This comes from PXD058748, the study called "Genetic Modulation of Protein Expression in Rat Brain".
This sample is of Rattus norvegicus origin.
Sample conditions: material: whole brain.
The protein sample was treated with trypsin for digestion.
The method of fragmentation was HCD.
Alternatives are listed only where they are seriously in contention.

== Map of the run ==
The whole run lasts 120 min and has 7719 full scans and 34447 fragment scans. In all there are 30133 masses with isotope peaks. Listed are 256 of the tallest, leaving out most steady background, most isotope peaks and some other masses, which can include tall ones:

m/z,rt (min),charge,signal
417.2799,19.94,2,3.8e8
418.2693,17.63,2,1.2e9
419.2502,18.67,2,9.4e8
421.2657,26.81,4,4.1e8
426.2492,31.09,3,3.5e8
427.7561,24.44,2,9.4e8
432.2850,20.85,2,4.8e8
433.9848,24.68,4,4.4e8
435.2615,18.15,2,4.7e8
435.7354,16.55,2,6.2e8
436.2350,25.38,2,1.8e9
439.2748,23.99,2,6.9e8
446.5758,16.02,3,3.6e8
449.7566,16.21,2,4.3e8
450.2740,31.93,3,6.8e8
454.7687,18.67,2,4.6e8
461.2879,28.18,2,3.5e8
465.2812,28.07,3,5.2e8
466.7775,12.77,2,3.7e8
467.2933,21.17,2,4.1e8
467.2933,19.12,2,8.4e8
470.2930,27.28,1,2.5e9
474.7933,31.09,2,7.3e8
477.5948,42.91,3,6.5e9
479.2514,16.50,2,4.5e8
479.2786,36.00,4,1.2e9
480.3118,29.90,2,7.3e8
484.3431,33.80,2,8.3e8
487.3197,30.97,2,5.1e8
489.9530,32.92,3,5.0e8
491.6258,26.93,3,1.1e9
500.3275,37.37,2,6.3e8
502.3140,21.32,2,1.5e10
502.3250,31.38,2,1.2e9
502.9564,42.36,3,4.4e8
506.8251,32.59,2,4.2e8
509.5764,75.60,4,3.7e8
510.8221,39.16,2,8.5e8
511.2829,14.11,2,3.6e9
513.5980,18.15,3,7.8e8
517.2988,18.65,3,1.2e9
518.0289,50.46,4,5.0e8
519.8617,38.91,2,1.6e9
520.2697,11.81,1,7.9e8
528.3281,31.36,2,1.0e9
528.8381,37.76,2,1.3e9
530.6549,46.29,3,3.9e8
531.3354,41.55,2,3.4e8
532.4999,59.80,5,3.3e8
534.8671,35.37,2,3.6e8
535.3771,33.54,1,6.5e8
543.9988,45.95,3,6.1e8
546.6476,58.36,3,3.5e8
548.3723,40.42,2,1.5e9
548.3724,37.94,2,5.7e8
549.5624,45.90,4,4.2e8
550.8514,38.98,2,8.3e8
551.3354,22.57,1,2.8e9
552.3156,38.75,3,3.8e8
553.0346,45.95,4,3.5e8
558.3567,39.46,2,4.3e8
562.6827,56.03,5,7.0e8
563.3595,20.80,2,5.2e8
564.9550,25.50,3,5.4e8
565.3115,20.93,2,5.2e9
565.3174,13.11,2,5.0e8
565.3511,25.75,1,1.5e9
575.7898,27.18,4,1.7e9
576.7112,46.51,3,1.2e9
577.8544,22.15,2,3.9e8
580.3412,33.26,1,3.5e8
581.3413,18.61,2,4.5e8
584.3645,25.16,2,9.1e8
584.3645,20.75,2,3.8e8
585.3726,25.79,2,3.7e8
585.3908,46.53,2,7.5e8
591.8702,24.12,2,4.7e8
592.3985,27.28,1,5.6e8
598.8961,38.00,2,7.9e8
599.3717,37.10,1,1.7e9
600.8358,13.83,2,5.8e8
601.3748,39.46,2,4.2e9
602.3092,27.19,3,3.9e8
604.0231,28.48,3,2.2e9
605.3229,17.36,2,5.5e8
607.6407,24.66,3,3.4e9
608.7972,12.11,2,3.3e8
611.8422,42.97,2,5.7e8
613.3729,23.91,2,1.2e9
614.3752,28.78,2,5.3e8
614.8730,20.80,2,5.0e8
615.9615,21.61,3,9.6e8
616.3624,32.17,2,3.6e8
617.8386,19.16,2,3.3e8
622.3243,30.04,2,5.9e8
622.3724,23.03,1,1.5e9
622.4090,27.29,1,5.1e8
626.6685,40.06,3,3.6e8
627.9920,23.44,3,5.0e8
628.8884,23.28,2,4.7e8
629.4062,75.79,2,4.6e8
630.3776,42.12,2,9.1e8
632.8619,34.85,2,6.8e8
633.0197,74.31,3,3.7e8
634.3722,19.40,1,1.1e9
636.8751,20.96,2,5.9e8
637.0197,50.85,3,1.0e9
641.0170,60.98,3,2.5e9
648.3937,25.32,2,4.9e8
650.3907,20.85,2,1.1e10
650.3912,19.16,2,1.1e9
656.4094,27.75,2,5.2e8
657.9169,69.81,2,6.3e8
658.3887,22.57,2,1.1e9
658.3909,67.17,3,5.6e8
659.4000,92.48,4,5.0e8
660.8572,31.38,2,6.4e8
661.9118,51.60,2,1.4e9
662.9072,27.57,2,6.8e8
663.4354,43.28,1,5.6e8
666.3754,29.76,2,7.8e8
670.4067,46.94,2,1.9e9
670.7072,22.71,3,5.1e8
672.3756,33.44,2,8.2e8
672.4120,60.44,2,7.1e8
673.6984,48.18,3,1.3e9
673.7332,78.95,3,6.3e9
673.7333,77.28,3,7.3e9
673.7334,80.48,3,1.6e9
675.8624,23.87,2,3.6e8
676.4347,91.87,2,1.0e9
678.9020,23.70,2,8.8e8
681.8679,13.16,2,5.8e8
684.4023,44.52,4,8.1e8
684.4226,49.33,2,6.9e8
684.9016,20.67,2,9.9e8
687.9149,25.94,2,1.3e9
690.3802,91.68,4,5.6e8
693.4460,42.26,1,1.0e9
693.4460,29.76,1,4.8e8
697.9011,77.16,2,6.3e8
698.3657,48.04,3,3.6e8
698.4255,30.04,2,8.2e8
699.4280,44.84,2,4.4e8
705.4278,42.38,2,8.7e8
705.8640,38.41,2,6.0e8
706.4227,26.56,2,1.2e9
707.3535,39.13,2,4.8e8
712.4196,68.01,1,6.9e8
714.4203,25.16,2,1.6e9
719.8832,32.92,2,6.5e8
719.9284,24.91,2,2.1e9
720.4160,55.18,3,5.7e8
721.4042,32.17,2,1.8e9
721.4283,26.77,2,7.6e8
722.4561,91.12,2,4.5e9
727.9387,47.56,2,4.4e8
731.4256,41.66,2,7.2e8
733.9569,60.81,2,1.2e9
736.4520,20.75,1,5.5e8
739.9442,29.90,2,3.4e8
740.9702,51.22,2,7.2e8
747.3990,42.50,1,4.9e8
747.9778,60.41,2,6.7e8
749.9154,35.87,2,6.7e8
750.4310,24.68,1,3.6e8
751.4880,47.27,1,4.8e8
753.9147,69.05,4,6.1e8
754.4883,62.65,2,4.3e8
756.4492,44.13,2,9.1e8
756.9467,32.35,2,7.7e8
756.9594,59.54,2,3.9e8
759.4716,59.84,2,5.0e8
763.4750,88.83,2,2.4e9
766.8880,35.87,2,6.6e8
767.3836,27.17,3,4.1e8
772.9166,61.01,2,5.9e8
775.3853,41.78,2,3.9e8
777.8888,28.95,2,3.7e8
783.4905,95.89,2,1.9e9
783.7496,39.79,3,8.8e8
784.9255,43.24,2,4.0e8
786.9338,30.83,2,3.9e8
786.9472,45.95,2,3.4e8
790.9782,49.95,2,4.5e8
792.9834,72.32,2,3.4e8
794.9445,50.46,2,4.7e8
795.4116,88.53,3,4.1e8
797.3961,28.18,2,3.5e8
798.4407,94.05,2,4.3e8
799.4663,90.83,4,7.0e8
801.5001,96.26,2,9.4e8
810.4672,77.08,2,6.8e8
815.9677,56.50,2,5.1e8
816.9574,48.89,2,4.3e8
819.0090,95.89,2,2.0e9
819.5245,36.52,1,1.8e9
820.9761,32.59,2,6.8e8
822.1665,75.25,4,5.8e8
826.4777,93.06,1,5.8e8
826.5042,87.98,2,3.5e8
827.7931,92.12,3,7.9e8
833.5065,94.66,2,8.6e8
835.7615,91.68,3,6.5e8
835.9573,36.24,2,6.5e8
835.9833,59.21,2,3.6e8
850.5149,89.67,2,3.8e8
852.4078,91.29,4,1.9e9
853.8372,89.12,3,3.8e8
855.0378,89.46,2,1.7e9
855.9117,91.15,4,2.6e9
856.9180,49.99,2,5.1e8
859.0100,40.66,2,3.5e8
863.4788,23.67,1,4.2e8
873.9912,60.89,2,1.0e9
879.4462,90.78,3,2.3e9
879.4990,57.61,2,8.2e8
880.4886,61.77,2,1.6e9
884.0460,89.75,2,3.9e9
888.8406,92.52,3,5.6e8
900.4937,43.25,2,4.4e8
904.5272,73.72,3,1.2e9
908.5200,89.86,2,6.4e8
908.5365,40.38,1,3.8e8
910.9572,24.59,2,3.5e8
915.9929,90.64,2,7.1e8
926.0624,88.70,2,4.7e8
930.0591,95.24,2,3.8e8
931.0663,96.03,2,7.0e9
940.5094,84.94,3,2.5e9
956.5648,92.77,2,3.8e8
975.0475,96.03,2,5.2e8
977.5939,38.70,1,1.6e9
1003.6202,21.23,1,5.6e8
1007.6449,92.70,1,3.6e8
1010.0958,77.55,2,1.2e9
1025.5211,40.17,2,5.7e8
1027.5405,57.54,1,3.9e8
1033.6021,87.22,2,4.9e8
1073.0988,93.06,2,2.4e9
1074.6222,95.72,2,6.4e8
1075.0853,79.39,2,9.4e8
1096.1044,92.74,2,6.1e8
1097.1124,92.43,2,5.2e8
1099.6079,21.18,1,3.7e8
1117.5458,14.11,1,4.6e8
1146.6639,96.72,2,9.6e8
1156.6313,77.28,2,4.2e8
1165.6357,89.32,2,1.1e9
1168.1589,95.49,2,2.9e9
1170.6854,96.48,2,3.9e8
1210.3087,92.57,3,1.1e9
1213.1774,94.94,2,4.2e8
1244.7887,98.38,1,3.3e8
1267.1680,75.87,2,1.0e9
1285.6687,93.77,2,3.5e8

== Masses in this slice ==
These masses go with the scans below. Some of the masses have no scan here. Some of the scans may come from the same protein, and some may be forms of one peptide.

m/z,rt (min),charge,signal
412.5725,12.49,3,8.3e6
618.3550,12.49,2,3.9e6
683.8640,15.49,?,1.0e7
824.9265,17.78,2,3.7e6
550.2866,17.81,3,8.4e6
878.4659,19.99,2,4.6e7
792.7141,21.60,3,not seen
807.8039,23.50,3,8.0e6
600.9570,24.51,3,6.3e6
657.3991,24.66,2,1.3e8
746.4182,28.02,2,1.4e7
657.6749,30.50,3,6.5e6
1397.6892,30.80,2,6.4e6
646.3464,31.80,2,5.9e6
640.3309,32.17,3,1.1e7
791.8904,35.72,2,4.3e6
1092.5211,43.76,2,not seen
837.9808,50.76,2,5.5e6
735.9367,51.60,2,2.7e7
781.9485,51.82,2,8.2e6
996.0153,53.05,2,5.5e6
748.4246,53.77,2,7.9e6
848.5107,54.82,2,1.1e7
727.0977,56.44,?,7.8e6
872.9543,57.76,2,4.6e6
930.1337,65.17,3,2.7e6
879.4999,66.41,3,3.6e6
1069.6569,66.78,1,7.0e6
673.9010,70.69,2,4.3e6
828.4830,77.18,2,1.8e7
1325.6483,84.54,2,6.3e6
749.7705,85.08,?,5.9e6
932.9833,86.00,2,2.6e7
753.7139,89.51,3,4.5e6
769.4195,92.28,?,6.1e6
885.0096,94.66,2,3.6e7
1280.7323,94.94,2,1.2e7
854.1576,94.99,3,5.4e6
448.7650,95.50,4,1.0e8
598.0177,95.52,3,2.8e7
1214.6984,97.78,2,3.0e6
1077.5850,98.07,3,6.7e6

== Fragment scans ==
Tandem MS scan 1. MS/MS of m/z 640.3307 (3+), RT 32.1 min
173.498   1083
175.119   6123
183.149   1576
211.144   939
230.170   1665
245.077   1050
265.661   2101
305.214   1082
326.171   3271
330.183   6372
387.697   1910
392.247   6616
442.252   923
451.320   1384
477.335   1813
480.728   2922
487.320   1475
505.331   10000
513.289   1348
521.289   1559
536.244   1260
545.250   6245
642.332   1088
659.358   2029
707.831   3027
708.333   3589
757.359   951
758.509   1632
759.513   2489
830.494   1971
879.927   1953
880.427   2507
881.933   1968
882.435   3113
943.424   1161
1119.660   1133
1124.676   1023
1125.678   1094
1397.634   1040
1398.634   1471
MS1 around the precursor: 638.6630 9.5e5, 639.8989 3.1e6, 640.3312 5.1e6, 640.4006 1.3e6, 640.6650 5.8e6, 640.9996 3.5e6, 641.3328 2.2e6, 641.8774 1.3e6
Proposed sequence: (tmtpro)-SIPLDEGEDEAQRR (very strong, 99%)
Source protein: a variant or close relative of Cytoplasmic dynein 1 heavy chain 1 (Dync1h1, P38650)
Annotation: y1 = 175.119 | internal-IP-CO = 183.149 | internal-IP = 211.144 | internal-DE = 245.077 | y4++ = 265.661 | intact tag = 305.214 | internal-PLD = 326.171 | y5++ = 330.183 | y6++ = 387.697 | b1 = 392.247 | y3-NH3 = 442.252 | a2 = 477.335 | y8++ = 480.728 | b2-H2O = 487.320 | b2 = 505.331 | y4-NH3 = 513.289 | y9-H2O++ = 536.244 | y9++ = 545.250 | y5-NH3 = 642.332 | y5 = 659.358 | y12++ = 707.831 | y12++ iso1 = 708.333 | y6-NH3 = 757.359 | b5 = 830.494 | y8-NH3 = 943.424 | y12-NH3 = 1397.634 | y12-NH3 iso1 = 1398.634

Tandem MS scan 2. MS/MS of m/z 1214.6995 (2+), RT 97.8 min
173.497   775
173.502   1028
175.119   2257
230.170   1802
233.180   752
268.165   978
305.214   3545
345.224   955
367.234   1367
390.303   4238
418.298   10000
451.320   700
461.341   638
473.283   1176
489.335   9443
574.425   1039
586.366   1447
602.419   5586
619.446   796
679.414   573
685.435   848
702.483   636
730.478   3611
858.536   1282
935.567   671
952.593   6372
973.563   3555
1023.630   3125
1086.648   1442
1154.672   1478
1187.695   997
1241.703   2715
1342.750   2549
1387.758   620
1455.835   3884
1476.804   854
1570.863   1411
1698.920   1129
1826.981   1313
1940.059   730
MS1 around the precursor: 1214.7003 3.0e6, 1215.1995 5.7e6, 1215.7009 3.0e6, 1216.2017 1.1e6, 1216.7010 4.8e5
Proposed sequence: (tmtpro)-LALQQDLTSMAPGLVIQAVR (very strong, 99%)
Source protein: Erlin-2 (Erlin2, B5DEH2)
Annotation: y1 = 175.119 | internal-PGL = 268.165 | intact tag = 305.214 | y3 = 345.224 | internal-PGLV = 367.234 | a1 = 390.303 | b1 = 418.298 | a2 = 461.341 | y4 = 473.283 | b2 = 489.335 | a3 = 574.425 | y5 = 586.366 | b3 = 602.419 | y6 = 685.435 | a4 = 702.483 | b4 = 730.478 | b5 = 858.536 | y9-NH3 = 935.567 | y9 = 952.593 | b6 = 973.563 | y10 = 1023.630 | b7 = 1086.648 | y11 = 1154.672 | b8 = 1187.695 | y12 = 1241.703 | y13 = 1342.750 | b10-H2O = 1387.758 | y14 = 1455.835 | b11 = 1476.804 | y15 = 1570.863 | y16 = 1698.920 | y17 = 1826.981 | y18 = 1940.059

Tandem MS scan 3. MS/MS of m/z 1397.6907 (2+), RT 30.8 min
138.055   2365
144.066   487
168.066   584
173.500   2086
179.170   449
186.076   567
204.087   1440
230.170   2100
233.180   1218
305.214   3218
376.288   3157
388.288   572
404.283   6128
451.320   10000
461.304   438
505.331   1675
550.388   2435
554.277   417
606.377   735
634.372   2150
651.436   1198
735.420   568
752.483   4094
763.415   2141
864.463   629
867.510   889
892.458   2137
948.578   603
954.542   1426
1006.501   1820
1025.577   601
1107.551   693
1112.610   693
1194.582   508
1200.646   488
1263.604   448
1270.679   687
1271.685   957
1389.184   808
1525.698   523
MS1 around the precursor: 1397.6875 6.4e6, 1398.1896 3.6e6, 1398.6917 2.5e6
Proposed sequence: (tmtpro)-VTEEENTSSGADASSASDTTVK(tmtpro) (very strong, 99%)
Source protein: E3 SUMO-protein ligase RanBP2 (Ranbp2, A0A8I5YC36)
Annotation: intact tag = 305.214 | a1 = 376.288 | b1 = 404.283 | y1 = 451.320 | b2 = 505.331 | y2 = 550.388 | a3 = 606.377 | b3 = 634.372 | y3 = 651.436 | a4 = 735.420 | y4 = 752.483 | b4 = 763.415 | a5 = 864.463 | y5 = 867.510 | b5 = 892.458 | y6 = 954.542 | b6 = 1006.501 | y7 = 1025.577 | b7 = 1107.551 | y8 = 1112.610 | b8 = 1194.582 | b9-H2O = 1263.604 | y10 = 1270.679 | y10 iso1 = 1271.685 | precursor-NH3++ = 1389.184

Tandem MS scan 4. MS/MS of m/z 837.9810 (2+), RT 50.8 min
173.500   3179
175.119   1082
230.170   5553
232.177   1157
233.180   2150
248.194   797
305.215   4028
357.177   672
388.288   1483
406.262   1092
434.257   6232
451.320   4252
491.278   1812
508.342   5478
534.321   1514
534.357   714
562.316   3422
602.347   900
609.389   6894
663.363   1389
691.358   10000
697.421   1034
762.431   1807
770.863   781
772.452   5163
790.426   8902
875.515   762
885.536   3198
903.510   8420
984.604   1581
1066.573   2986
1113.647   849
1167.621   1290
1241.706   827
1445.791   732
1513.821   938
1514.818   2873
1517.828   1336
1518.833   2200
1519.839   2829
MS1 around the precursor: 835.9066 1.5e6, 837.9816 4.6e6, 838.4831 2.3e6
Proposed sequence: (tmtpro)-EGAEVLYTGK(tmtpro) (very strong, 99%)
Source protein: Glutathione hydrolase 5 proenzyme (Ggt5, Q9QWE9)
Annotation: intact tag = 305.215 | internal-GAEV = 357.177 | a1 = 406.262 | b1 = 434.257 | y1 = 451.320 | b2 = 491.278 | y2 = 508.342 | a3 = 534.321 | b3 = 562.316 | y3 = 609.389 | a4 = 663.363 | b4 = 691.358 | a5 = 762.431 | y4 = 772.452 | b5 = 790.426 | a6 = 875.515 | y5 = 885.536 | b6 = 903.510 | y6 = 984.604 | b7 = 1066.573 | y7 = 1113.647 | b8 = 1167.621 | y9 = 1241.706

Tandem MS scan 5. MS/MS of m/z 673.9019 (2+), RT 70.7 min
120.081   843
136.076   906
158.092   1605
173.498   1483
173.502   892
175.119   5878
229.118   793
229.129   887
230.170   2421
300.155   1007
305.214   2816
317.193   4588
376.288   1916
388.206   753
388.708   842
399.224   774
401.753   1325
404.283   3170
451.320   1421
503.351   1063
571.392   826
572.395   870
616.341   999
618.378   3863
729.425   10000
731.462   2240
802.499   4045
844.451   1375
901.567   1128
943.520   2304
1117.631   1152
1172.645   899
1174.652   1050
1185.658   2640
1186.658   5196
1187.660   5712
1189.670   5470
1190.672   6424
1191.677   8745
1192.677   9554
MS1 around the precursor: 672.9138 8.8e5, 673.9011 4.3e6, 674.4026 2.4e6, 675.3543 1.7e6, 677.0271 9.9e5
Proposed sequence: (tmtpro)-VVDLAVEAAR (very strong, 99%)
Source protein: Cytosolic endo-beta-N-acetylglucosaminidase (Engase, A6HL61)
Annotation: y1-NH3 = 158.092 | y1 = 175.119 | internal-DL = 229.118 | y2-NH3 = 229.129 | internal-DLA = 300.155 | intact tag = 305.214 | y3 = 317.193 | a1 = 376.288 | internal-VDLA = 399.224 | b1 = 404.283 | b2 = 503.351 | y6 = 616.341 | b3 = 618.378 | y7 = 729.425 | b4 = 731.462 | b5 = 802.499 | y8 = 844.451 | b6 = 901.567 | y9 = 943.520

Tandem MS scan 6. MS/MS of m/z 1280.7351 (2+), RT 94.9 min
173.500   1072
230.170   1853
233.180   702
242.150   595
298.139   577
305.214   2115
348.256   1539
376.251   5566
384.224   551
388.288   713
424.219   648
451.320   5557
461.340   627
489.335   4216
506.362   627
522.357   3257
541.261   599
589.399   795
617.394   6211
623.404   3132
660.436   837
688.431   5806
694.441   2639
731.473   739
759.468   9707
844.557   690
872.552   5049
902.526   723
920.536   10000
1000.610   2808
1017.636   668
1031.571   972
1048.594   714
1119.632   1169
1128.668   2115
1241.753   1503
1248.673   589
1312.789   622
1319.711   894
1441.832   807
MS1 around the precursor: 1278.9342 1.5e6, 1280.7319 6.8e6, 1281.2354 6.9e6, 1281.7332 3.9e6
Proposed sequence: (tmtpro)-ALQAAIQQLAEAQPEATAK(tmtpro) (very strong, 99%)
Source protein: Stalled ribosome sensor GCN1 (Gcn1, F1LRI5)
Annotation: internal-LQ = 242.150 | internal-PEA = 298.139 | intact tag = 305.214 | a1 = 348.256 | b1 = 376.251 | internal-LQAA = 384.224 | y1 = 451.320 | a2 = 461.340 | b2 = 489.335 | y2 = 522.357 | a3 = 589.399 | b3 = 617.394 | y3 = 623.404 | a4 = 660.436 | b4 = 688.431 | y4 = 694.441 | a5 = 731.473 | b5 = 759.468 | a6 = 844.557 | b6 = 872.552 | y6-H2O = 902.526 | y6 = 920.536 | b7 = 1000.610 | y7-NH3 = 1031.571 | y7 = 1048.594 | y8 = 1119.632 | b8 = 1128.668 | b9 = 1241.753 | y9 = 1248.673 | b10 = 1312.789 | y10 = 1319.711 | b11 = 1441.832

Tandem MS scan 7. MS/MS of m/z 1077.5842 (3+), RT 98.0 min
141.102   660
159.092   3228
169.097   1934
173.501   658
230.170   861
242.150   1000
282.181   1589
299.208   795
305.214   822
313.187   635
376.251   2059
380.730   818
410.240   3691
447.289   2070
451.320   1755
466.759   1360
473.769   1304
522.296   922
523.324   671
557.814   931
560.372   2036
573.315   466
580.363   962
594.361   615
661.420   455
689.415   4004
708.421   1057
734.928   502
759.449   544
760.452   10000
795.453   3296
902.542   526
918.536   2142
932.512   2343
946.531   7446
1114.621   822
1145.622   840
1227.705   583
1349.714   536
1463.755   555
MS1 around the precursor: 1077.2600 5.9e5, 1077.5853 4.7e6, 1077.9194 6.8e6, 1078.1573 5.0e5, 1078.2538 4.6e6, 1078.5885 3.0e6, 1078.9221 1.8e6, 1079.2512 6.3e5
Proposed sequence: (tmtpro)-AALEAWPALQIAVENGFGGVHSQEK(tmtpro) (very strong, 99%)
Source protein: Pre-rRNA-processing protein TSR2 homolog (Tsr2, A0A8I5ZLR7)
Annotation: internal-PA-CO = 141.102 | W immonium = 159.092 | internal-PA = 169.097 | internal-LQ = 242.150 | internal-PAL = 282.181 | intact tag = 305.214 | internal-ALQ = 313.187 | b1 = 376.251 | internal-PALQ = 410.240 | b2 = 447.289 | y1 = 451.320 | y5++ = 466.759 | internal-PALQI = 523.324 | b3 = 560.372 | y8++ = 573.315 | y2 = 580.363 | internal-PALQIA = 594.361 | a4 = 661.420 | b4 = 689.415 | y3 = 708.421 | b5 = 760.452 | y4 = 795.453 | a6 = 918.536 | y5 = 932.512 | b6 = 946.531 | b8 = 1114.621 | y8 = 1145.622 | b9 = 1227.705 | y10 = 1349.714 | y11 = 1463.755

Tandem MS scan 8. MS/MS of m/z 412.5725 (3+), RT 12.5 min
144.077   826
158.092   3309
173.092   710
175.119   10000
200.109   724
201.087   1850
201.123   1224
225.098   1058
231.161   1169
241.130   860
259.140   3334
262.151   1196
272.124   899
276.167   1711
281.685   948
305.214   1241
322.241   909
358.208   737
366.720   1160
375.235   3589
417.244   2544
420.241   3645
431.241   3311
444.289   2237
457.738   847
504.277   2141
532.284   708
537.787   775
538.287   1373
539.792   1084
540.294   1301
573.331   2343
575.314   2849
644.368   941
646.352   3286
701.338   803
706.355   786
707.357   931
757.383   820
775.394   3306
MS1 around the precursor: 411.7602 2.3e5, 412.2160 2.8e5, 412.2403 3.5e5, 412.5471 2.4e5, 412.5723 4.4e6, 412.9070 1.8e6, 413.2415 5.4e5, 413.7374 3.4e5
Proposed sequence: (tmtpro)-REAAEVTR (very strong, 99%)
Source protein: Cytoplasmic dynein 1 heavy chain 1 (Dync1h1, P38650)
Annotation: y1-NH3 = 158.092 | internal-EA-CO = 173.092 | y1 = 175.119 | internal-EA = 201.087 | internal-VT = 201.123 | b1++ = 231.161 | y2-NH3 = 259.140 | internal-EAA = 272.124 | y2 = 276.167 | intact tag = 305.214 | y3-NH3 = 358.208 | b4++ = 366.720 | y3 = 375.235 | b5++ = 431.241 | y4 = 504.277 | b2-NH3 = 573.331 | y5 = 575.314 | b3-NH3 = 644.368 | y6 = 646.352 | y7-H2O = 757.383 | y7 = 775.394

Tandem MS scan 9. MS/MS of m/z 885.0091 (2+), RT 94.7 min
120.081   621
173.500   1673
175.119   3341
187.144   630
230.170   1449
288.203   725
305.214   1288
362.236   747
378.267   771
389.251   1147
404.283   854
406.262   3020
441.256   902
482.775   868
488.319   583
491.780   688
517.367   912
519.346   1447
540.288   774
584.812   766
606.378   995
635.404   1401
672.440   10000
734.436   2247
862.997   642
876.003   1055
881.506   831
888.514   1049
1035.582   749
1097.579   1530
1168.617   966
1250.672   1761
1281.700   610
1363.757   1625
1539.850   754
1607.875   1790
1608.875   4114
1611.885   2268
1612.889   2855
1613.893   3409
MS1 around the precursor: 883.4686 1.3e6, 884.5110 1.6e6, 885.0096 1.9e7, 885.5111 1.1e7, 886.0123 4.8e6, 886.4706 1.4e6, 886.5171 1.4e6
Proposed sequence: (tmtpro)-TLSQFTDALVTIR (very strong, 99%)
Source protein: [Pyruvate dehydrogenase (acetyl-transferring)] kinase isozyme 2, mitochondrial (Pdk2, Q64536)
Annotation: F immonium = 120.081 | y1 = 175.119 | y2 = 288.203 | intact tag = 305.214 | a1 = 378.267 | y3 = 389.251 | b1 = 406.262 | y4 = 488.319 | b2 = 519.346 | b3 = 606.378 | y6 = 672.440 | b4 = 734.436 | precursor-H2O++ = 876.003 | b5 = 881.506 | y8 = 888.514 | y9 = 1035.582 | b7 = 1097.579 | b8 = 1168.617 | y11 = 1250.672 | b9 = 1281.700 | y12 = 1363.757

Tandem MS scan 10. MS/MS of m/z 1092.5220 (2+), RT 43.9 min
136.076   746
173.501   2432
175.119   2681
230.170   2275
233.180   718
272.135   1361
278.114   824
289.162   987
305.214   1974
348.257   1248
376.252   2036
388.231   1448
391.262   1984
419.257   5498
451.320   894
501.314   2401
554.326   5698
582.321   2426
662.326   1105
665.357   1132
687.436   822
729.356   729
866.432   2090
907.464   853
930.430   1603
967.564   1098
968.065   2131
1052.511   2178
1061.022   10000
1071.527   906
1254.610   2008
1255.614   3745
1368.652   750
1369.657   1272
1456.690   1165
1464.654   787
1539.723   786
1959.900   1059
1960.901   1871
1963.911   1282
Proposed sequence: (tmtpro)-NYM(ox)SNPSYNYEIVNR (very strong, 99%)
Source protein: Cytoplasmic dynein 1 heavy chain 1 (Dync1h1, P38650)
Annotation: Y immonium = 136.076 | y1 = 175.119 | y2-NH3 = 272.135 | internal-YN = 278.114 | y2 = 289.162 | intact tag = 305.214 | y3 = 388.231 | a1 = 391.262 | b1 = 419.257 | y4 = 501.314 | a2 = 554.326 | b2 = 582.321 | b3-CH4SO = 665.357 | b3 = 729.356 | b5-CH4SO = 866.432 | y7 = 907.464 | b5 = 930.430 | y8-H2O = 1052.511 | y10 = 1254.610 | y11 = 1368.652

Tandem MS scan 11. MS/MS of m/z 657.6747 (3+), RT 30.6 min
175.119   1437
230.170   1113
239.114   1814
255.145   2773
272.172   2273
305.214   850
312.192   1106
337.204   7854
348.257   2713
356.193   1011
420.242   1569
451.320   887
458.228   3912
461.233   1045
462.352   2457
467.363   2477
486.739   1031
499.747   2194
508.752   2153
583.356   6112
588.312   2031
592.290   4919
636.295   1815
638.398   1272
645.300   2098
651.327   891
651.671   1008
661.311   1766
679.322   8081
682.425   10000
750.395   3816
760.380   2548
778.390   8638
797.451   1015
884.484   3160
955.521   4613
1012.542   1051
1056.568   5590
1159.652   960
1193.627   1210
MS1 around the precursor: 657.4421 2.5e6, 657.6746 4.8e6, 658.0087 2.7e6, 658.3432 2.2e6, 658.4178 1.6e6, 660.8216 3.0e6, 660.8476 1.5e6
Proposed sequence: (tmtpro)-DGDSVHTASDVPLTPR (very strong, 99%)
Source protein: Synaptotagmin-17 (Syt17, Q62807)
Annotation: y1 = 175.119 | internal-HT = 239.114 | y2-NH3 = 255.145 | y2 = 272.172 | intact tag = 305.214 | internal-PLT = 312.192 | y3-NH3 = 356.193 | b1 = 420.242 | b6++ = 458.228 | b7-H2O++ = 499.747 | b7++ = 508.752 | y5 = 583.356 | y11-H2O++ = 588.312 | b3 = 592.290 | b10-H2O++ = 636.295 | b10++ = 645.300 | a4 = 651.327 | precursor-H2O+++ = 651.671 | b4-H2O = 661.311 | b4 = 679.322 | y6 = 682.425 | a5 = 750.395 | b5-H2O = 760.380 | b5 = 778.390 | y7 = 797.451 | y8 = 884.484 | y9 = 955.521 | y10 = 1056.568 | y11 = 1193.627

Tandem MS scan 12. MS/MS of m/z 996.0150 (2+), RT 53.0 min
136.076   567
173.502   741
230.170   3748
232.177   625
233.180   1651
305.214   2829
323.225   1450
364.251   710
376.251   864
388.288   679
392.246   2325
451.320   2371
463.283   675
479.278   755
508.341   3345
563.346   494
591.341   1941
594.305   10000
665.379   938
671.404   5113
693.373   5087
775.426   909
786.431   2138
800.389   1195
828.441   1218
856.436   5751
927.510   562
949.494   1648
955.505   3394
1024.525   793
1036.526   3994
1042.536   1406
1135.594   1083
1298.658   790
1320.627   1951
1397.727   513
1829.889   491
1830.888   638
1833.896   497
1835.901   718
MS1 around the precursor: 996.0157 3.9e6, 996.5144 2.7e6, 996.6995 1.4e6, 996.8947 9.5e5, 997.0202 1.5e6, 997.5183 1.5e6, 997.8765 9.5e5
Proposed sequence: (tmtpro)-SSDVYVSYDYGK(tmtpro) (very strong, 99%)
Source protein: Sortilin-related receptor (Sorl1, P0DSP1)
Annotation: Y immonium = 136.076 | intact tag = 305.214 | a1 = 364.251 | b1 = 392.246 | y1 = 451.320 | b2 = 479.278 | y2 = 508.341 | b3 = 594.305 | a4 = 665.379 | y3 = 671.404 | b4 = 693.373 | y4 = 786.431 | y11++ = 800.389 | a5 = 828.441 | b5 = 856.436 | a6 = 927.510 | y5 = 949.494 | b6 = 955.505 | b7-H2O = 1024.525 | y6 = 1036.526 | b7 = 1042.536 | y7 = 1135.594 | y8 = 1298.658 | b9 = 1320.627 | y9 = 1397.727

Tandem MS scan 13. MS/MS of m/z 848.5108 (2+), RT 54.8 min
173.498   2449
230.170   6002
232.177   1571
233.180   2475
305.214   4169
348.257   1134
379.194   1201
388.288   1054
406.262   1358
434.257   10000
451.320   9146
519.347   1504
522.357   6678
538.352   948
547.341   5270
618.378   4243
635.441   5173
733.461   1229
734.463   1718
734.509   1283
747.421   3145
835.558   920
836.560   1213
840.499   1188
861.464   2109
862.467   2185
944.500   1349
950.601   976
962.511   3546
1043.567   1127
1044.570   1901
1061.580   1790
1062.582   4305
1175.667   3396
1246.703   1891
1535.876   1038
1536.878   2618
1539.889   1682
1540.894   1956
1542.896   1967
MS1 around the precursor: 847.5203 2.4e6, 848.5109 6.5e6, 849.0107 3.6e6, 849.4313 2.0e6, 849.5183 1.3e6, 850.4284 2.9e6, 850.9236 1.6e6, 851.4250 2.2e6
Proposed sequence: (tmtpro)-ELAENTVIAK(tmtpro) (very strong, 99%)
Source protein: threonine--tRNA ligase (Tars3, A0A8I6AAW1)
Annotation: intact tag = 305.214 | a1 = 406.262 | b1 = 434.257 | y1 = 451.320 | a2 = 519.347 | y2 = 522.357 | b2 = 547.341 | b3 = 618.378 | y3 = 635.441 | y4 = 734.509 | b4 = 747.421 | y5 = 835.558 | b5 = 861.464 | b5 iso1 = 862.467 | b6-H2O = 944.500 | b6 = 962.511 | b7-H2O = 1043.567 | b7 = 1061.580

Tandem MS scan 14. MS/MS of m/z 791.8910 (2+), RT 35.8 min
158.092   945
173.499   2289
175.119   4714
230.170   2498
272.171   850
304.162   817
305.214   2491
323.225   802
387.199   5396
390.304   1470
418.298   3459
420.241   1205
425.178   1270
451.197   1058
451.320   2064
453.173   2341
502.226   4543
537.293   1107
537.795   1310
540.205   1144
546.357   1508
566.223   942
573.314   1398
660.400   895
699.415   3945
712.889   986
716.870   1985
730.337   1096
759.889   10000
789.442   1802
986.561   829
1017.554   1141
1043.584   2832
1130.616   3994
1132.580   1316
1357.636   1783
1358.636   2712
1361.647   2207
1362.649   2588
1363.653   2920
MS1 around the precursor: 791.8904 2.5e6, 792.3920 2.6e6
Proposed sequence: (tmtpro)-LQNELDDM(ox)ER (very strong, 99%)
Source protein: Coiled-coil domain containing 136 (Ccdc136, D4AAR7)
Annotation: y1-NH3 = 158.092 | y1 = 175.119 | y2 = 304.162 | intact tag = 305.214 | y3-CH4SO = 387.199 | a1 = 390.304 | b1 = 418.298 | y3 = 451.197 | y4-CH4SO = 502.226 | b2 = 546.357 | y4 = 566.223 | b3 = 660.400 | y6-CH4SO = 730.337 | precursor-CH4SO++ = 759.889 | b4 = 789.442 | b6 = 1017.554 | b7 = 1132.580

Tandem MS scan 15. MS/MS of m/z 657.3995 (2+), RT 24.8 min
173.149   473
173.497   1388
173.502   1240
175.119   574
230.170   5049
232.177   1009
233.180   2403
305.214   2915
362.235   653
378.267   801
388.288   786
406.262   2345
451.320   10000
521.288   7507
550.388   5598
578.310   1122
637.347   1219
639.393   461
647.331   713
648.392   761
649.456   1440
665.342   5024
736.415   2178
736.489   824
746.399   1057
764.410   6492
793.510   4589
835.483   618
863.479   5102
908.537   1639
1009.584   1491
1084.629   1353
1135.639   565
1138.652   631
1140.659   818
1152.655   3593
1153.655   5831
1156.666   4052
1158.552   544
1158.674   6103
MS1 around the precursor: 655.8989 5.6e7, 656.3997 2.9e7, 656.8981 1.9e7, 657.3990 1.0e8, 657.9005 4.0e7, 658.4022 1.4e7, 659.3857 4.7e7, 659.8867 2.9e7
Proposed sequence: (tmtpro)-TDGSVVK(tmtpro) (very strong, 99%)
Source protein: Neurabin-1 (Ppp1r9a, O35867)
Annotation: intact tag = 305.214 | a1 = 378.267 | b1 = 406.262 | y1 = 451.320 | b2 = 521.288 | y2 = 550.388 | b3 = 578.310 | a4 = 637.347 | b4-H2O = 647.331 | precursor-H2O++ = 648.392 | y3 = 649.456 | b4 = 665.342 | a5 = 736.415 | y4 = 736.489 | b5-H2O = 746.399 | b5 = 764.410 | y5 = 793.510 | a6 = 835.483 | b6 = 863.479 | y6 = 908.537

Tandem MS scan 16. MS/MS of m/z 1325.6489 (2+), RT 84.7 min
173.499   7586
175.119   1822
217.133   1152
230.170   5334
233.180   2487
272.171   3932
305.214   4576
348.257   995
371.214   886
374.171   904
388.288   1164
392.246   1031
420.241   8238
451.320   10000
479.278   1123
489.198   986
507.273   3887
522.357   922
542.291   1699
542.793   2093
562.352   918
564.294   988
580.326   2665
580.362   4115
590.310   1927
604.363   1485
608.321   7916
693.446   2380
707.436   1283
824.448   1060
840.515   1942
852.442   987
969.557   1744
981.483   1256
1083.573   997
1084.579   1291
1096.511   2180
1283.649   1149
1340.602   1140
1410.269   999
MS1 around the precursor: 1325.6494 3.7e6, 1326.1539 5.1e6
Proposed sequence: (tmtpro)-DSTPFEDNEVQDEFLEK(tmtpro) (very strong, 99%)
Source protein: Tyrosine-protein kinase BAZ1B (Baz1b, A6J0E2)
Annotation: intact tag = 305.214 | internal-PFE = 374.171 | a1 = 392.246 | b1 = 420.241 | y1 = 451.320 | a2 = 479.278 | internal-PFED = 489.198 | b2 = 507.273 | y2-H2O = 562.352 | a3 = 580.326 | y2 = 580.362 | b3-H2O = 590.310 | b3 = 608.321 | y3 = 693.446 | a5 = 824.448 | y4 = 840.515 | b5 = 852.442 | y5 = 969.557 | b6 = 981.483 | y6 = 1084.579 | b7 = 1096.511

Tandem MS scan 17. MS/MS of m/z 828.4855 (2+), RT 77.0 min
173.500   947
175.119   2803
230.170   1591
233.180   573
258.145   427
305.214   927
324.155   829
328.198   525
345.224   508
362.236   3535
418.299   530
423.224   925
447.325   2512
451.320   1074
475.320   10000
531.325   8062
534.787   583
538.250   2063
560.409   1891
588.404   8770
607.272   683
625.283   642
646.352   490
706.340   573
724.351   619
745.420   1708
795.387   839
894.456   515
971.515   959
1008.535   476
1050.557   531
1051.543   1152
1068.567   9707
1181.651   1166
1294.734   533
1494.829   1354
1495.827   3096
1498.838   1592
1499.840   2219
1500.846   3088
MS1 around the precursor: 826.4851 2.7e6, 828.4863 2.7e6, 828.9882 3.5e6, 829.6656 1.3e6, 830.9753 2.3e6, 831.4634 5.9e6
Proposed sequence: (tmtpro)-GLIPPEVDSVAVR (very strong, 99%)
Source protein: Cytosolic endo-beta-N-acetylglucosaminidase (Engase, A6HL61)
Annotation: y1 = 175.119 | internal-SVA = 258.145 | intact tag = 305.214 | internal-PPE = 324.155 | y3-NH3 = 328.198 | y3 = 345.224 | b1 = 362.236 | internal-PPEV = 423.224 | a2 = 447.325 | b2 = 475.320 | y5 = 531.325 | y10++ = 534.787 | internal-PPEVD = 538.250 | a3 = 560.409 | b3 = 588.404 | internal-PPEVDS = 625.283 | y6 = 646.352 | y7 = 745.420 | y9 = 971.515 | y10-H2O = 1050.557 | y10-NH3 = 1051.543 | y10 = 1068.567 | y11 = 1181.651 | y12 = 1294.734

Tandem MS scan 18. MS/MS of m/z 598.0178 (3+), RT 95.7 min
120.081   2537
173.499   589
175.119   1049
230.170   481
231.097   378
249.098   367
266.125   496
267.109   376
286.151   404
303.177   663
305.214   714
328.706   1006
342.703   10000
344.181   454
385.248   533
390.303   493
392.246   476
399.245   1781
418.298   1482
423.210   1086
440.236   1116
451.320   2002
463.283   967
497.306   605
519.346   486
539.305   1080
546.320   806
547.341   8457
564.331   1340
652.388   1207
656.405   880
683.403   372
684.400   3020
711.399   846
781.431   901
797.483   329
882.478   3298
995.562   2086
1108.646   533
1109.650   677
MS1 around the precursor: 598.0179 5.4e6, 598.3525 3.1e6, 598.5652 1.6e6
Proposed sequence: (tmtpro)-LEHLITELVHQR (very strong, 99%)
Source protein: Cytoplasmic dynein 1 heavy chain 1 (Dync1h1, P38650)
Annotation: y1 = 175.119 | internal-TE = 231.097 | internal-EH-H2O = 249.098 | internal-HQ = 266.125 | internal-EH = 267.109 | y2-NH3 = 286.151 | y2 = 303.177 | intact tag = 305.214 | b3++ = 342.703 | internal-ITE = 344.181 | a1 = 390.303 | b4++ = 399.245 | b1 = 418.298 | y3-NH3 = 423.210 | y3 = 440.236 | b6-H2O++ = 497.306 | a2 = 519.346 | y4 = 539.305 | b2 = 547.341 | y5 = 652.388 | a3 = 656.405 | b3 = 684.400 | y6 = 781.431 | b4 = 797.483 | y7 = 882.478 | y8 = 995.562 | y9 = 1108.646 | y9 iso1 = 1109.650

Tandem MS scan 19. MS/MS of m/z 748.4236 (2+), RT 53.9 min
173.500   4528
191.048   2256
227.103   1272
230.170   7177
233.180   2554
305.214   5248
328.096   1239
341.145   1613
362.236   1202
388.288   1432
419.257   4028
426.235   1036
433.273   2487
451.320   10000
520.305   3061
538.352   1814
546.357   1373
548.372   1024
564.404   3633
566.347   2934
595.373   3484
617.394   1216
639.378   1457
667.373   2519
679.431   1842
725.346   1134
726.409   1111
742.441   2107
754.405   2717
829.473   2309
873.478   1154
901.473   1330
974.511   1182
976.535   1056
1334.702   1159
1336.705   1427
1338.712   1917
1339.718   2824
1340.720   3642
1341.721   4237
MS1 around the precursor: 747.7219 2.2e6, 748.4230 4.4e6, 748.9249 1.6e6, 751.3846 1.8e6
Proposed sequence: (tmtpro)-NTFSFGSK(tmtpro) (very strong, 99%)
Source protein: E3 SUMO-protein ligase RanBP2 (Ranbp2, A0A8I5YC36)
Annotation: intact tag = 305.214 | b1 = 419.257 | y1 = 451.320 | b2 = 520.305 | y2 = 538.352 | y3 = 595.373 | a3 = 639.378 | b3 = 667.373 | a4 = 726.409 | y4 = 742.441 | b4 = 754.405 | y5 = 829.473 | a5 = 873.478 | b5 = 901.473 | y6 = 976.535

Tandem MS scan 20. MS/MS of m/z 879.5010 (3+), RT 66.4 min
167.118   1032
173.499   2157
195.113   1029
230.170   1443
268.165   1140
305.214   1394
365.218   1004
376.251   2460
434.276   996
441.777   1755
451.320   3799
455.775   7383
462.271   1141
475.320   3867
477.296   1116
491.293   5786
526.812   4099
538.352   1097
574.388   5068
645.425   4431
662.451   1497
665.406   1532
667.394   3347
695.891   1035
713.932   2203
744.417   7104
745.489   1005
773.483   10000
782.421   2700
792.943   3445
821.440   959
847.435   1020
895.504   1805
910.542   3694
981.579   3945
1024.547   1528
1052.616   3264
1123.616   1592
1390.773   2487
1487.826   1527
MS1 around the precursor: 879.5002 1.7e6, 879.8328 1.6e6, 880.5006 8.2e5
Proposed sequence: (tmtpro)-AVVAQHAAPPPGIVEIDSEK(tmtpro) (very strong, 99%)
Source protein: AT-rich interactive domain-containing protein 2 (Arid2, D3ZJU0)
Annotation: internal-PP-CO = 167.118 | internal-PP = 195.113 | internal-PGI = 268.165 | intact tag = 305.214 | internal-PPGI = 365.218 | b1 = 376.251 | y1 = 451.320 | b6++ = 455.775 | internal-PPPGI = 462.271 | b2 = 475.320 | b7++ = 491.293 | b8++ = 526.812 | b3 = 574.388 | b4 = 645.425 | y3 = 667.394 | y10++ = 695.891 | y11++ = 744.417 | a5 = 745.489 | b5 = 773.483 | y4 = 782.421 | y12++ = 792.943 | y5 = 895.504 | b6 = 910.542 | b7 = 981.579 | y6 = 1024.547 | b8 = 1052.616 | y7 = 1123.616 | y10 = 1390.773 | y11 = 1487.826

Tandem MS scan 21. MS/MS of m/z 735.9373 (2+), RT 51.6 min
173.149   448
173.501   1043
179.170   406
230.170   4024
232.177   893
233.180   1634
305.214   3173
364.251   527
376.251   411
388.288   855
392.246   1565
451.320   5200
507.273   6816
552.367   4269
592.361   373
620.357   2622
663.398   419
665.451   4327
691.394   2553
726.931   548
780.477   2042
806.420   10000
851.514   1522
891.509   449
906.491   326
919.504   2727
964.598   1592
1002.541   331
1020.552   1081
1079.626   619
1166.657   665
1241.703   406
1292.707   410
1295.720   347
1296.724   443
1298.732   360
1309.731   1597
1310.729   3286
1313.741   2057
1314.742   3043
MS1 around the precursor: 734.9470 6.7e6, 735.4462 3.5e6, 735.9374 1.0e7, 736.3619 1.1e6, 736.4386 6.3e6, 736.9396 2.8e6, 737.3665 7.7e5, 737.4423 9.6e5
Proposed sequence: (tmtpro)-SDLADITK(tmtpro) (very strong, 99%)
Source protein: N-acetyltransferase 8 (GCN5-related) family member 4 (Nat8f4, M0RDW3)
Annotation: intact tag = 305.214 | a1 = 364.251 | b1 = 392.246 | y1 = 451.320 | b2 = 507.273 | y2 = 552.367 | a3 = 592.361 | b3 = 620.357 | a4 = 663.398 | y3 = 665.451 | b4 = 691.394 | precursor-H2O++ = 726.931 | y4 = 780.477 | b5 = 806.420 | y5 = 851.514 | a6 = 891.509 | b6 = 919.504 | y6 = 964.598 | b7-H2O = 1002.541 | b7 = 1020.552 | y7 = 1079.626

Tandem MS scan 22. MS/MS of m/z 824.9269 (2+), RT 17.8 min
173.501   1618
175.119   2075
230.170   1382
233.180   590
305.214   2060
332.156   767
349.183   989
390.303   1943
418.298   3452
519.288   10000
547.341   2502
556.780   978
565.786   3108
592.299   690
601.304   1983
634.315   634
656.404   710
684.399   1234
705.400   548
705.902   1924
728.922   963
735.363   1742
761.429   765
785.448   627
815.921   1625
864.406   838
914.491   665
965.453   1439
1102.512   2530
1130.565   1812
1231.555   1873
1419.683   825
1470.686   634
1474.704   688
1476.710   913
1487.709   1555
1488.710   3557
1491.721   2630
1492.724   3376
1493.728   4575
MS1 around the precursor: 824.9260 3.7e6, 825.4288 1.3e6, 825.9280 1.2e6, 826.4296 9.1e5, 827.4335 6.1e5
Proposed sequence: (tmtpro)-IEHTETDAVSSR (very strong, 99%)
Source protein: Transmembrane protein 63B (Tmem63b, A0ABK0LLA6)
Annotation: y1 = 175.119 | intact tag = 305.214 | y3-NH3 = 332.156 | y3 = 349.183 | a1 = 390.303 | b1 = 418.298 | y5 = 519.288 | b2 = 547.341 | b7-H2O++ = 556.780 | b7++ = 565.786 | b8-H2O++ = 592.299 | b8++ = 601.304 | y6 = 634.315 | a3 = 656.404 | b3 = 684.399 | y7 = 735.363 | b4 = 785.448 | precursor-H2O++ = 815.921 | y8 = 864.406 | b5 = 914.491 | y9 = 965.453 | y10 = 1102.512 | b7 = 1130.565 | y11 = 1231.555

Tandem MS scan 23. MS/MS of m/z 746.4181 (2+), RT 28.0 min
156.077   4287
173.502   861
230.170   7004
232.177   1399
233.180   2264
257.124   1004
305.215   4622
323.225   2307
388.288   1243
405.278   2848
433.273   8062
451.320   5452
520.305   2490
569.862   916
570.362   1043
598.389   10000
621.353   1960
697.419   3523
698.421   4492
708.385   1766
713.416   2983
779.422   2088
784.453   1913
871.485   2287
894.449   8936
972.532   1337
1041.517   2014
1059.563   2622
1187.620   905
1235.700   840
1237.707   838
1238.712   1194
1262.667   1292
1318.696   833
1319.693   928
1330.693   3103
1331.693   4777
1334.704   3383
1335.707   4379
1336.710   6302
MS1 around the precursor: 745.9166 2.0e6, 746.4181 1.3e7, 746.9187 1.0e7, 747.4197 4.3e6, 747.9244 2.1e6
Proposed sequence: (tmtpro)-QSTSADFK(tmtpro) (very strong, 99%)
Source protein: Poly(A) binding protein, cytoplasmic 1-like 2A (Pabpc1l2b, A0A8I5ZSJ2)
Annotation: intact tag = 305.215 | a1 = 405.278 | b1 = 433.273 | y1 = 451.320 | b2 = 520.305 | y2 = 598.389 | b3 = 621.353 | b4 = 708.385 | y3 = 713.416 | b5 = 779.422 | y4 = 784.453 | y5 = 871.485 | b6 = 894.449 | y6 = 972.532 | b7 = 1041.517 | y7 = 1059.563

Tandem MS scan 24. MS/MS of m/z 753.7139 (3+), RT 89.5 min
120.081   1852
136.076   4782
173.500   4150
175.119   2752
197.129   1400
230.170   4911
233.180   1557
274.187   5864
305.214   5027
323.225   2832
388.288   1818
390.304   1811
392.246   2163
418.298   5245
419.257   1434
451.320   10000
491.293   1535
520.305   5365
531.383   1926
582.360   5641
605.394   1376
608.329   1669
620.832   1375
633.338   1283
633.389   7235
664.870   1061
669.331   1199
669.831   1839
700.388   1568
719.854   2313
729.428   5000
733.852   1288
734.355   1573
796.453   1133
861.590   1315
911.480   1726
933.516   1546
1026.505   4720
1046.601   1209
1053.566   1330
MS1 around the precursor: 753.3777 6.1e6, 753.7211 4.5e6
Proposed sequence: (tmtpro)-SQLYDDLM(ox)DEFMK(tmtpro) (strong, 90%)
Source protein: Malic enzyme (Me2, A0A0G2K502)
Annotation: F immonium = 120.081 | Y immonium = 136.076 | intact tag = 305.214 | b1 = 392.246 | y1 = 451.320 | b2 = 520.305 | y2 = 582.360 | a3 = 605.394 | b3 = 633.389 | y3 = 729.428 | b4 = 796.453 | b5 = 911.480 | b6 = 1026.505

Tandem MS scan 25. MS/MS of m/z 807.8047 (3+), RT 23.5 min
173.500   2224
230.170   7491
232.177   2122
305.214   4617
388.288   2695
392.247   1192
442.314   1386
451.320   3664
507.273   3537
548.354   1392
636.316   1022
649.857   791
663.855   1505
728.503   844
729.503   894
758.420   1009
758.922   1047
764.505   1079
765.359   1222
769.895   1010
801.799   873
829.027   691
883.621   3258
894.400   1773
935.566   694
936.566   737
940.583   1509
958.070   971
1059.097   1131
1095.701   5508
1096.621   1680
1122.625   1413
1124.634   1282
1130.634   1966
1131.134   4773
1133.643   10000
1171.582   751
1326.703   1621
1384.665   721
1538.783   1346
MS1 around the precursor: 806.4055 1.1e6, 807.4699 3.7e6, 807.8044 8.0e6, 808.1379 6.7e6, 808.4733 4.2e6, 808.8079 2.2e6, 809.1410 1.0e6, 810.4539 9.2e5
Proposed sequence: (tmtpro)-SDEEEK(tmtpro)PDK(tmtpro)K(tmtpro) (very strong, 99%)
Source protein: Transcription elongation factor A like 3 (Tceal6, M0RBL8)
Annotation: intact tag = 305.214 | b1 = 392.247 | y2++ = 442.314 | y1 = 451.320 | b2 = 507.273 | y4++ = 548.354 | b3 = 636.316 | b6++ = 663.855 | y5++ = 764.505 | b4 = 765.359 | b8++ = 769.895 | precursor-H2O+++ = 801.799 | y6++ = 829.027 | y2 = 883.621 | b5 = 894.400 | y8++ = 958.070 | y4 = 1095.701 | b6 = 1326.703 | b8 = 1538.783

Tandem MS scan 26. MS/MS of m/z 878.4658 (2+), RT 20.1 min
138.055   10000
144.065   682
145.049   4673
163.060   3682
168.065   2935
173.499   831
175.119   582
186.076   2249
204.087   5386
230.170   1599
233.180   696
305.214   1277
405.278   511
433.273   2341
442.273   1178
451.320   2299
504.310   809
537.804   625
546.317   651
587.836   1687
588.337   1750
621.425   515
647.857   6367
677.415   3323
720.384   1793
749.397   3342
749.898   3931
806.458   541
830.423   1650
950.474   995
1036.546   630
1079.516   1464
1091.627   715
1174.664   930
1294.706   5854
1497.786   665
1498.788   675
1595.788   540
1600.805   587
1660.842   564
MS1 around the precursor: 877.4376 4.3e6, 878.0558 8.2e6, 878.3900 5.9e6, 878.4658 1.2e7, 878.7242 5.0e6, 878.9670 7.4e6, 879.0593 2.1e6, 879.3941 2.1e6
Proposed sequence: (tmtpro)-QATDTEEPEK(tmtpro) (very strong, 99%)
Source protein: Neurabin-1 (Ppp1r9a, O35867)
Annotation: intact tag = 305.214 | a1 = 405.278 | b1 = 433.273 | y1 = 451.320 | b2 = 504.310 | y3 = 677.415 | b4 = 720.384 | y4 = 806.458 | b6 = 950.474 | y6 = 1036.546 | b7 = 1079.516

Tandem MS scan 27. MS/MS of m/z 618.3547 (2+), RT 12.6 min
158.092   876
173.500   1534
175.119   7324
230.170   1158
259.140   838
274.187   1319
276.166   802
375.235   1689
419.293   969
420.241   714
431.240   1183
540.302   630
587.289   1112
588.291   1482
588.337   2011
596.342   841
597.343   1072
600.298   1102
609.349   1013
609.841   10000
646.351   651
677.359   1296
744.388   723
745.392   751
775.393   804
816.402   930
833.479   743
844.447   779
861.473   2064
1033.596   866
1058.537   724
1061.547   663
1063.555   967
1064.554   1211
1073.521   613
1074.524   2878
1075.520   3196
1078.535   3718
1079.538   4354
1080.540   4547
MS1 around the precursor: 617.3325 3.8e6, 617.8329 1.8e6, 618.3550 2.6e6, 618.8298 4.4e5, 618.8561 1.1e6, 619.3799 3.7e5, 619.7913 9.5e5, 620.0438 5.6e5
The same neutral mass as scan 8, at another charge and at about the same time. The peaks in common include that scan's b5++, y1, y2, y3, y6 and y7.
Proposed sequence: (tmtpro)-REAAEVTR (very strong, 98%)
Source protein: Cytoplasmic dynein 1 heavy chain 1 (Dync1h1, P38650)
Annotation: y1-NH3 = 158.092 | y1 = 175.119 | y2-NH3 = 259.140 | y2 = 276.166 | y3 = 375.235 | b5++ = 431.240 | precursor-H2O++ = 609.349 | precursor-NH3++ = 609.841 | y6 = 646.351 | y7 = 775.393 | a5 = 833.479 | b5-NH3 = 844.447 | b5 = 861.473

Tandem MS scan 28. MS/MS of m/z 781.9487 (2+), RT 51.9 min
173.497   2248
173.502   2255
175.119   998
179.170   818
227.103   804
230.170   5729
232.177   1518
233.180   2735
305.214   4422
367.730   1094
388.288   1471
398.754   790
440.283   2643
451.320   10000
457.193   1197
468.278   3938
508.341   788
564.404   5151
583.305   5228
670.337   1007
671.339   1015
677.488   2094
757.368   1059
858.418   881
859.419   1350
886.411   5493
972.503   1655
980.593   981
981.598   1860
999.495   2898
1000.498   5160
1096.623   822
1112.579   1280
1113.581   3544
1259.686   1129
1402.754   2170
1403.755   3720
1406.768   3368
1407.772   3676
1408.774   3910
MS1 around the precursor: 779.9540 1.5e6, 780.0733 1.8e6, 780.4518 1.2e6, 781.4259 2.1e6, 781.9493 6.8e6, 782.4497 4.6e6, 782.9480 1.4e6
Proposed sequence: (tmtpro)-YDSSEILK(tmtpro) (very strong, 99%)
Source protein: Ectonucleotide pyrophosphatase/phosphodiesterase family member 1 (Enpp1, Q924C3)
Annotation: intact tag = 305.214 | a1 = 440.283 | y1 = 451.320 | b1 = 468.278 | y2 = 564.404 | b2 = 583.305 | b3 = 670.337 | y3 = 677.488 | b4 = 757.368 | a5 = 858.418 | b5 = 886.411 | y6 = 980.593 | b6 = 999.495 | b7 = 1112.579

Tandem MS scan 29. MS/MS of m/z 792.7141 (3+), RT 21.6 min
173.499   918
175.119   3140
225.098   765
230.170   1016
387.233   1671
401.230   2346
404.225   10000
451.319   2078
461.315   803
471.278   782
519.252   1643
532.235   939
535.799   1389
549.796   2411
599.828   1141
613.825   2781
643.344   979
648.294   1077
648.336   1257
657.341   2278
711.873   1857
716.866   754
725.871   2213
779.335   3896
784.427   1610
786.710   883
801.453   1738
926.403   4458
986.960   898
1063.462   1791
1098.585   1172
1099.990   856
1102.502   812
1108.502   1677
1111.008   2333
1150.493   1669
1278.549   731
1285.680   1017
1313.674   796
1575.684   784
Proposed sequence: (tmtpro)-RGPGEPAEQSHFMEDGTAR (very strong, 99%)
Source protein: Caskin-1 (Caskin1, Q8VHK2)
Annotation: y1 = 175.119 | internal-SH = 225.098 | b5++ = 401.230 | y4 = 404.225 | b1 = 461.315 | y5 = 519.252 | y9++ = 532.235 | b8++ = 549.796 | b9++ = 613.825 | y6 = 648.294 | b10-H2O++ = 648.336 | b10++ = 657.341 | b11-H2O++ = 716.866 | b11++ = 725.871 | y7 = 779.335 | b5-NH3 = 784.427 | precursor-H2O+++ = 786.710 | b5 = 801.453 | y8 = 926.403 | b15++ = 986.960 | y9 = 1063.462 | b8 = 1098.585 | y10 = 1150.493 | y11 = 1278.549 | a10 = 1285.680 | b10 = 1313.674 | y14 = 1575.684

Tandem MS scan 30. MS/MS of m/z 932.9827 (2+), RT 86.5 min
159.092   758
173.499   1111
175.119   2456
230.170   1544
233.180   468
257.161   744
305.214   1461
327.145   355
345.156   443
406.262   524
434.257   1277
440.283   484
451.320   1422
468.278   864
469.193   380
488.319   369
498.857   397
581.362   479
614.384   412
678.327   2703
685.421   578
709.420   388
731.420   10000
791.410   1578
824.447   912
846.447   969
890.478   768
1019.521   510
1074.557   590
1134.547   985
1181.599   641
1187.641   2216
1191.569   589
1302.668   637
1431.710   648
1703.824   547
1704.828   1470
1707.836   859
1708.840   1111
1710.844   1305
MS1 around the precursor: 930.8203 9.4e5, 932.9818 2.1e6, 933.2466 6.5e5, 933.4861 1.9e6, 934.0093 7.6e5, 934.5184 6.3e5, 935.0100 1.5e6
Proposed sequence: (tmtpro)-EEDIVEDGWTIVR (very strong, 99%)
Source protein: Pre-rRNA-processing protein TSR2 homolog (Tsr2, A0A8I5ZLR7)
Annotation: W immonium = 159.092 | y1 = 175.119 | y2-NH3 = 257.161 | intact tag = 305.214 | internal-GWT-H2O = 327.145 | internal-GWT = 345.156 | a1 = 406.262 | b1 = 434.257 | y4 = 488.319 | b3 = 678.327 | y6 = 731.420 | b4 = 791.410 | y7 = 846.447 | b5 = 890.478 | b6 = 1019.521 | y9 = 1074.557 | b7 = 1134.547 | y10 = 1187.641 | b8 = 1191.569 | y11 = 1302.668 | y12 = 1431.710

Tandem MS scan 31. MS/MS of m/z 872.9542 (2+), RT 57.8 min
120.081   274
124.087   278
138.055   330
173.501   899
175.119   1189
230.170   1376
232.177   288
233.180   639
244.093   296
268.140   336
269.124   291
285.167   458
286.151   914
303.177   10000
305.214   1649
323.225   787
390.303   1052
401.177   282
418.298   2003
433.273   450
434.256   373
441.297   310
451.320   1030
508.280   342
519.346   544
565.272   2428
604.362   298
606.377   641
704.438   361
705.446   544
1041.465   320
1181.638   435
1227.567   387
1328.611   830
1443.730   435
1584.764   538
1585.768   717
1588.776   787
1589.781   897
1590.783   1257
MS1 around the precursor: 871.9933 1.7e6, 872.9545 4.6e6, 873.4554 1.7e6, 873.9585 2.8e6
Proposed sequence: (tmtpro)-LTSVSSSVDFDQR (very strong, 99%)
Source protein: Transmembrane protein 63B (Tmem63b, A0ABK0LLA6)
Annotation: F immonium = 120.081 | y1 = 175.119 | internal-DQ = 244.093 | y2-H2O = 285.167 | y2-NH3 = 286.151 | y2 = 303.177 | intact tag = 305.214 | a1 = 390.303 | y3-NH3 = 401.177 | b1 = 418.298 | b2 = 519.346 | y4 = 565.272 | b3 = 606.377 | b4 = 705.446

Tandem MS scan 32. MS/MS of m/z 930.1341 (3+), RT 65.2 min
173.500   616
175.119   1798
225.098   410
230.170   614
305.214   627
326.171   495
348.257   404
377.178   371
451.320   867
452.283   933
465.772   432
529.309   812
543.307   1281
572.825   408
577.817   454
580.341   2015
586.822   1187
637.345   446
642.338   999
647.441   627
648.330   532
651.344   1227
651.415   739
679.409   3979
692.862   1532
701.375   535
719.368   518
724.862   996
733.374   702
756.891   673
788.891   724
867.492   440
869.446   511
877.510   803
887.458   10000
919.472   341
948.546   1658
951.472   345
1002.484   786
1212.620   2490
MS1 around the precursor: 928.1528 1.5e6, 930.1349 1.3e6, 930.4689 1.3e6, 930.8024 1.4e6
Proposed sequence: (tmtpro)-FQVPTAHSEM(ox)QPLDPAAASISDR (very strong, 99%)
Source protein: Family with sequence similarity 219, member A (Fam219a, D4AAI7)
Annotation: y1 = 175.119 | internal-HS = 225.098 | intact tag = 305.214 | internal-PLD = 326.171 | y3 = 377.178 | b1 = 452.283 | b7++ = 543.307 | b8-H2O++ = 577.817 | b2 = 580.341 | b8++ = 586.822 | b9-H2O++ = 642.338 | y6 = 648.330 | b9++ = 651.344 | a3 = 651.415 | b3 = 679.409 | y7 = 719.368 | b10++ = 724.862 | b11++ = 788.891 | y9-H2O = 869.446 | b5 = 877.510 | y9 = 887.458 | b6 = 948.546 | b14++ = 951.472 | y10 = 1002.484 | y12 = 1212.620

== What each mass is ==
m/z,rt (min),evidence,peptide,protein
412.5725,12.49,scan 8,(tmtpro)-REAAEVTR,Dync1h1
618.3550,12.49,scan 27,(tmtpro)-REAAEVTR,Dync1h1
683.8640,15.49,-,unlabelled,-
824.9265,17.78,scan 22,(tmtpro)-IEHTETDAVSSR,Tmem63b
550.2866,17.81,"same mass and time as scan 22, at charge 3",(tmtpro)-IEHTETDAVSSR,Tmem63b
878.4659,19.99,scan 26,(tmtpro)-QATDTEEPEK(tmtpro),Ppp1r9a
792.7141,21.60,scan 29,(tmtpro)-RGPGEPAEQSHFMEDGTAR,Caskin1
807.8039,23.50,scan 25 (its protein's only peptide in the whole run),(tmtpro)-SDEEEK(tmtpro)PDK(tmtpro)K(tmtpro),Tceal6 (rests on one peptide)
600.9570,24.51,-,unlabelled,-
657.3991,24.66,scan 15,(tmtpro)-TDGSVVK(tmtpro),Ppp1r9a
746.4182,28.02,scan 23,(tmtpro)-QSTSADFK(tmtpro),Pabpc1l2b
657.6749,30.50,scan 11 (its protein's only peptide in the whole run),(tmtpro)-DGDSVHTASDVPLTPR,Syt17 (rests on one peptide)
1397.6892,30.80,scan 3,(tmtpro)-VTEEENTSSGADASSASDTTVK(tmtpro),Ranbp2
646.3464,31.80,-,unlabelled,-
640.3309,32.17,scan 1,(tmtpro)-SIPLDEGEDEAQRR,a variant or close relative of Dync1h1
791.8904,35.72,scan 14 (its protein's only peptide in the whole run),(tmtpro)-LQNELDDM(ox)ER,Ccdc136 (rests on one peptide)
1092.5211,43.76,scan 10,(tmtpro)-NYM(ox)SNPSYNYEIVNR,Dync1h1
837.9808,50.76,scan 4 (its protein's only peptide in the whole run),(tmtpro)-EGAEVLYTGK(tmtpro),Ggt5 (rests on one peptide)
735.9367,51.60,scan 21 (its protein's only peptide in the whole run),(tmtpro)-SDLADITK(tmtpro),Nat8f4 (rests on one peptide)
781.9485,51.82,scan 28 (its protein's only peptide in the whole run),(tmtpro)-YDSSEILK(tmtpro),Enpp1 (rests on one peptide)
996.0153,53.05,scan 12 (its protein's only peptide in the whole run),(tmtpro)-SSDVYVSYDYGK(tmtpro),Sorl1 (rests on one peptide)
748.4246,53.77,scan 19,(tmtpro)-NTFSFGSK(tmtpro),Ranbp2
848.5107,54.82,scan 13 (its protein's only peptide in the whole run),(tmtpro)-ELAENTVIAK(tmtpro),Tars3 (rests on one peptide)
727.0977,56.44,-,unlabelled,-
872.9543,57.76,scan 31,(tmtpro)-LTSVSSSVDFDQR,Tmem63b
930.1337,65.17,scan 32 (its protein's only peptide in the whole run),(tmtpro)-FQVPTAHSEM(ox)QPLDPAAASISDR,Fam219a (rests on one peptide)
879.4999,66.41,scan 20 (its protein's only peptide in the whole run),(tmtpro)-AVVAQHAAPPPGIVEIDSEK(tmtpro),Arid2 (rests on one peptide)
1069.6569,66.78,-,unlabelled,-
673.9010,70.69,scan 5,(tmtpro)-VVDLAVEAAR,Engase
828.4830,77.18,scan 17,(tmtpro)-GLIPPEVDSVAVR,Engase
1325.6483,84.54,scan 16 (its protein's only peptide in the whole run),(tmtpro)-DSTPFEDNEVQDEFLEK(tmtpro),Baz1b (rests on one peptide)
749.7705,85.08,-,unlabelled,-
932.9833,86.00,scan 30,(tmtpro)-EEDIVEDGWTIVR,Tsr2
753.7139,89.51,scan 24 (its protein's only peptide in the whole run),(tmtpro)-SQLYDDLM(ox)DEFMK(tmtpro),Me2 (rests on one peptide)
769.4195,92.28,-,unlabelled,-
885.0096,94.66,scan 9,(tmtpro)-TLSQFTDALVTIR,Pdk2
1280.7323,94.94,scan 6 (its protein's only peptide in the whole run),(tmtpro)-ALQAAIQQLAEAQPEATAK(tmtpro),Gcn1 (rests on one peptide)
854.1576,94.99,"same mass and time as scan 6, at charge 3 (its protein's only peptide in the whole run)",(tmtpro)-ALQAAIQQLAEAQPEATAK(tmtpro),Gcn1 (rests on one peptide)
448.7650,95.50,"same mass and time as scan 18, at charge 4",(tmtpro)-LEHLITELVHQR,Dync1h1
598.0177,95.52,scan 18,(tmtpro)-LEHLITELVHQR,Dync1h1
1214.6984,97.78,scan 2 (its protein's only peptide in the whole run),(tmtpro)-LALQQDLTSMAPGLVIQAVR,Erlin2 (rests on one peptide)
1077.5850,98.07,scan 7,(tmtpro)-AALEAWPALQIAVENGFGGVHSQEK(tmtpro),Tsr2

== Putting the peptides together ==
- Scans 1, 8, 10, 18 and 27: 4 peptides of Cytoplasmic dynein 1 heavy chain 1 (Dync1h1, P38650) or of its close relatives.
- Scans 3 and 19: 2 peptides of E3 SUMO-protein ligase RanBP2 (Ranbp2, A0A8I5YC36). These scans cover residues 1095-1102 and 2066-2087 of its 3114 residues.
- Scans 5 and 17: 2 peptides of Cytosolic endo-beta-N-acetylglucosaminidase (Engase, A6HL61). These scans cover residues 459-471 and 686-695 of its 732 residues.
- Scans 7 and 30: 2 peptides of Pre-rRNA-processing protein TSR2 homolog (Tsr2, A0A8I5ZLR7). These scans cover residues 19-43 and 212-224 of its 227 residues.
- Scans 15 and 26: 2 peptides of Neurabin-1 (Ppp1r9a, O35867). These scans cover residues 109-115 and 264-273 of its 1095 residues.
- Scans 22 and 31: 2 peptides of Transmembrane protein 63B (Tmem63b, A0ABK0LLA6). These scans cover residues 109-121 and 743-754 of its 845 residues.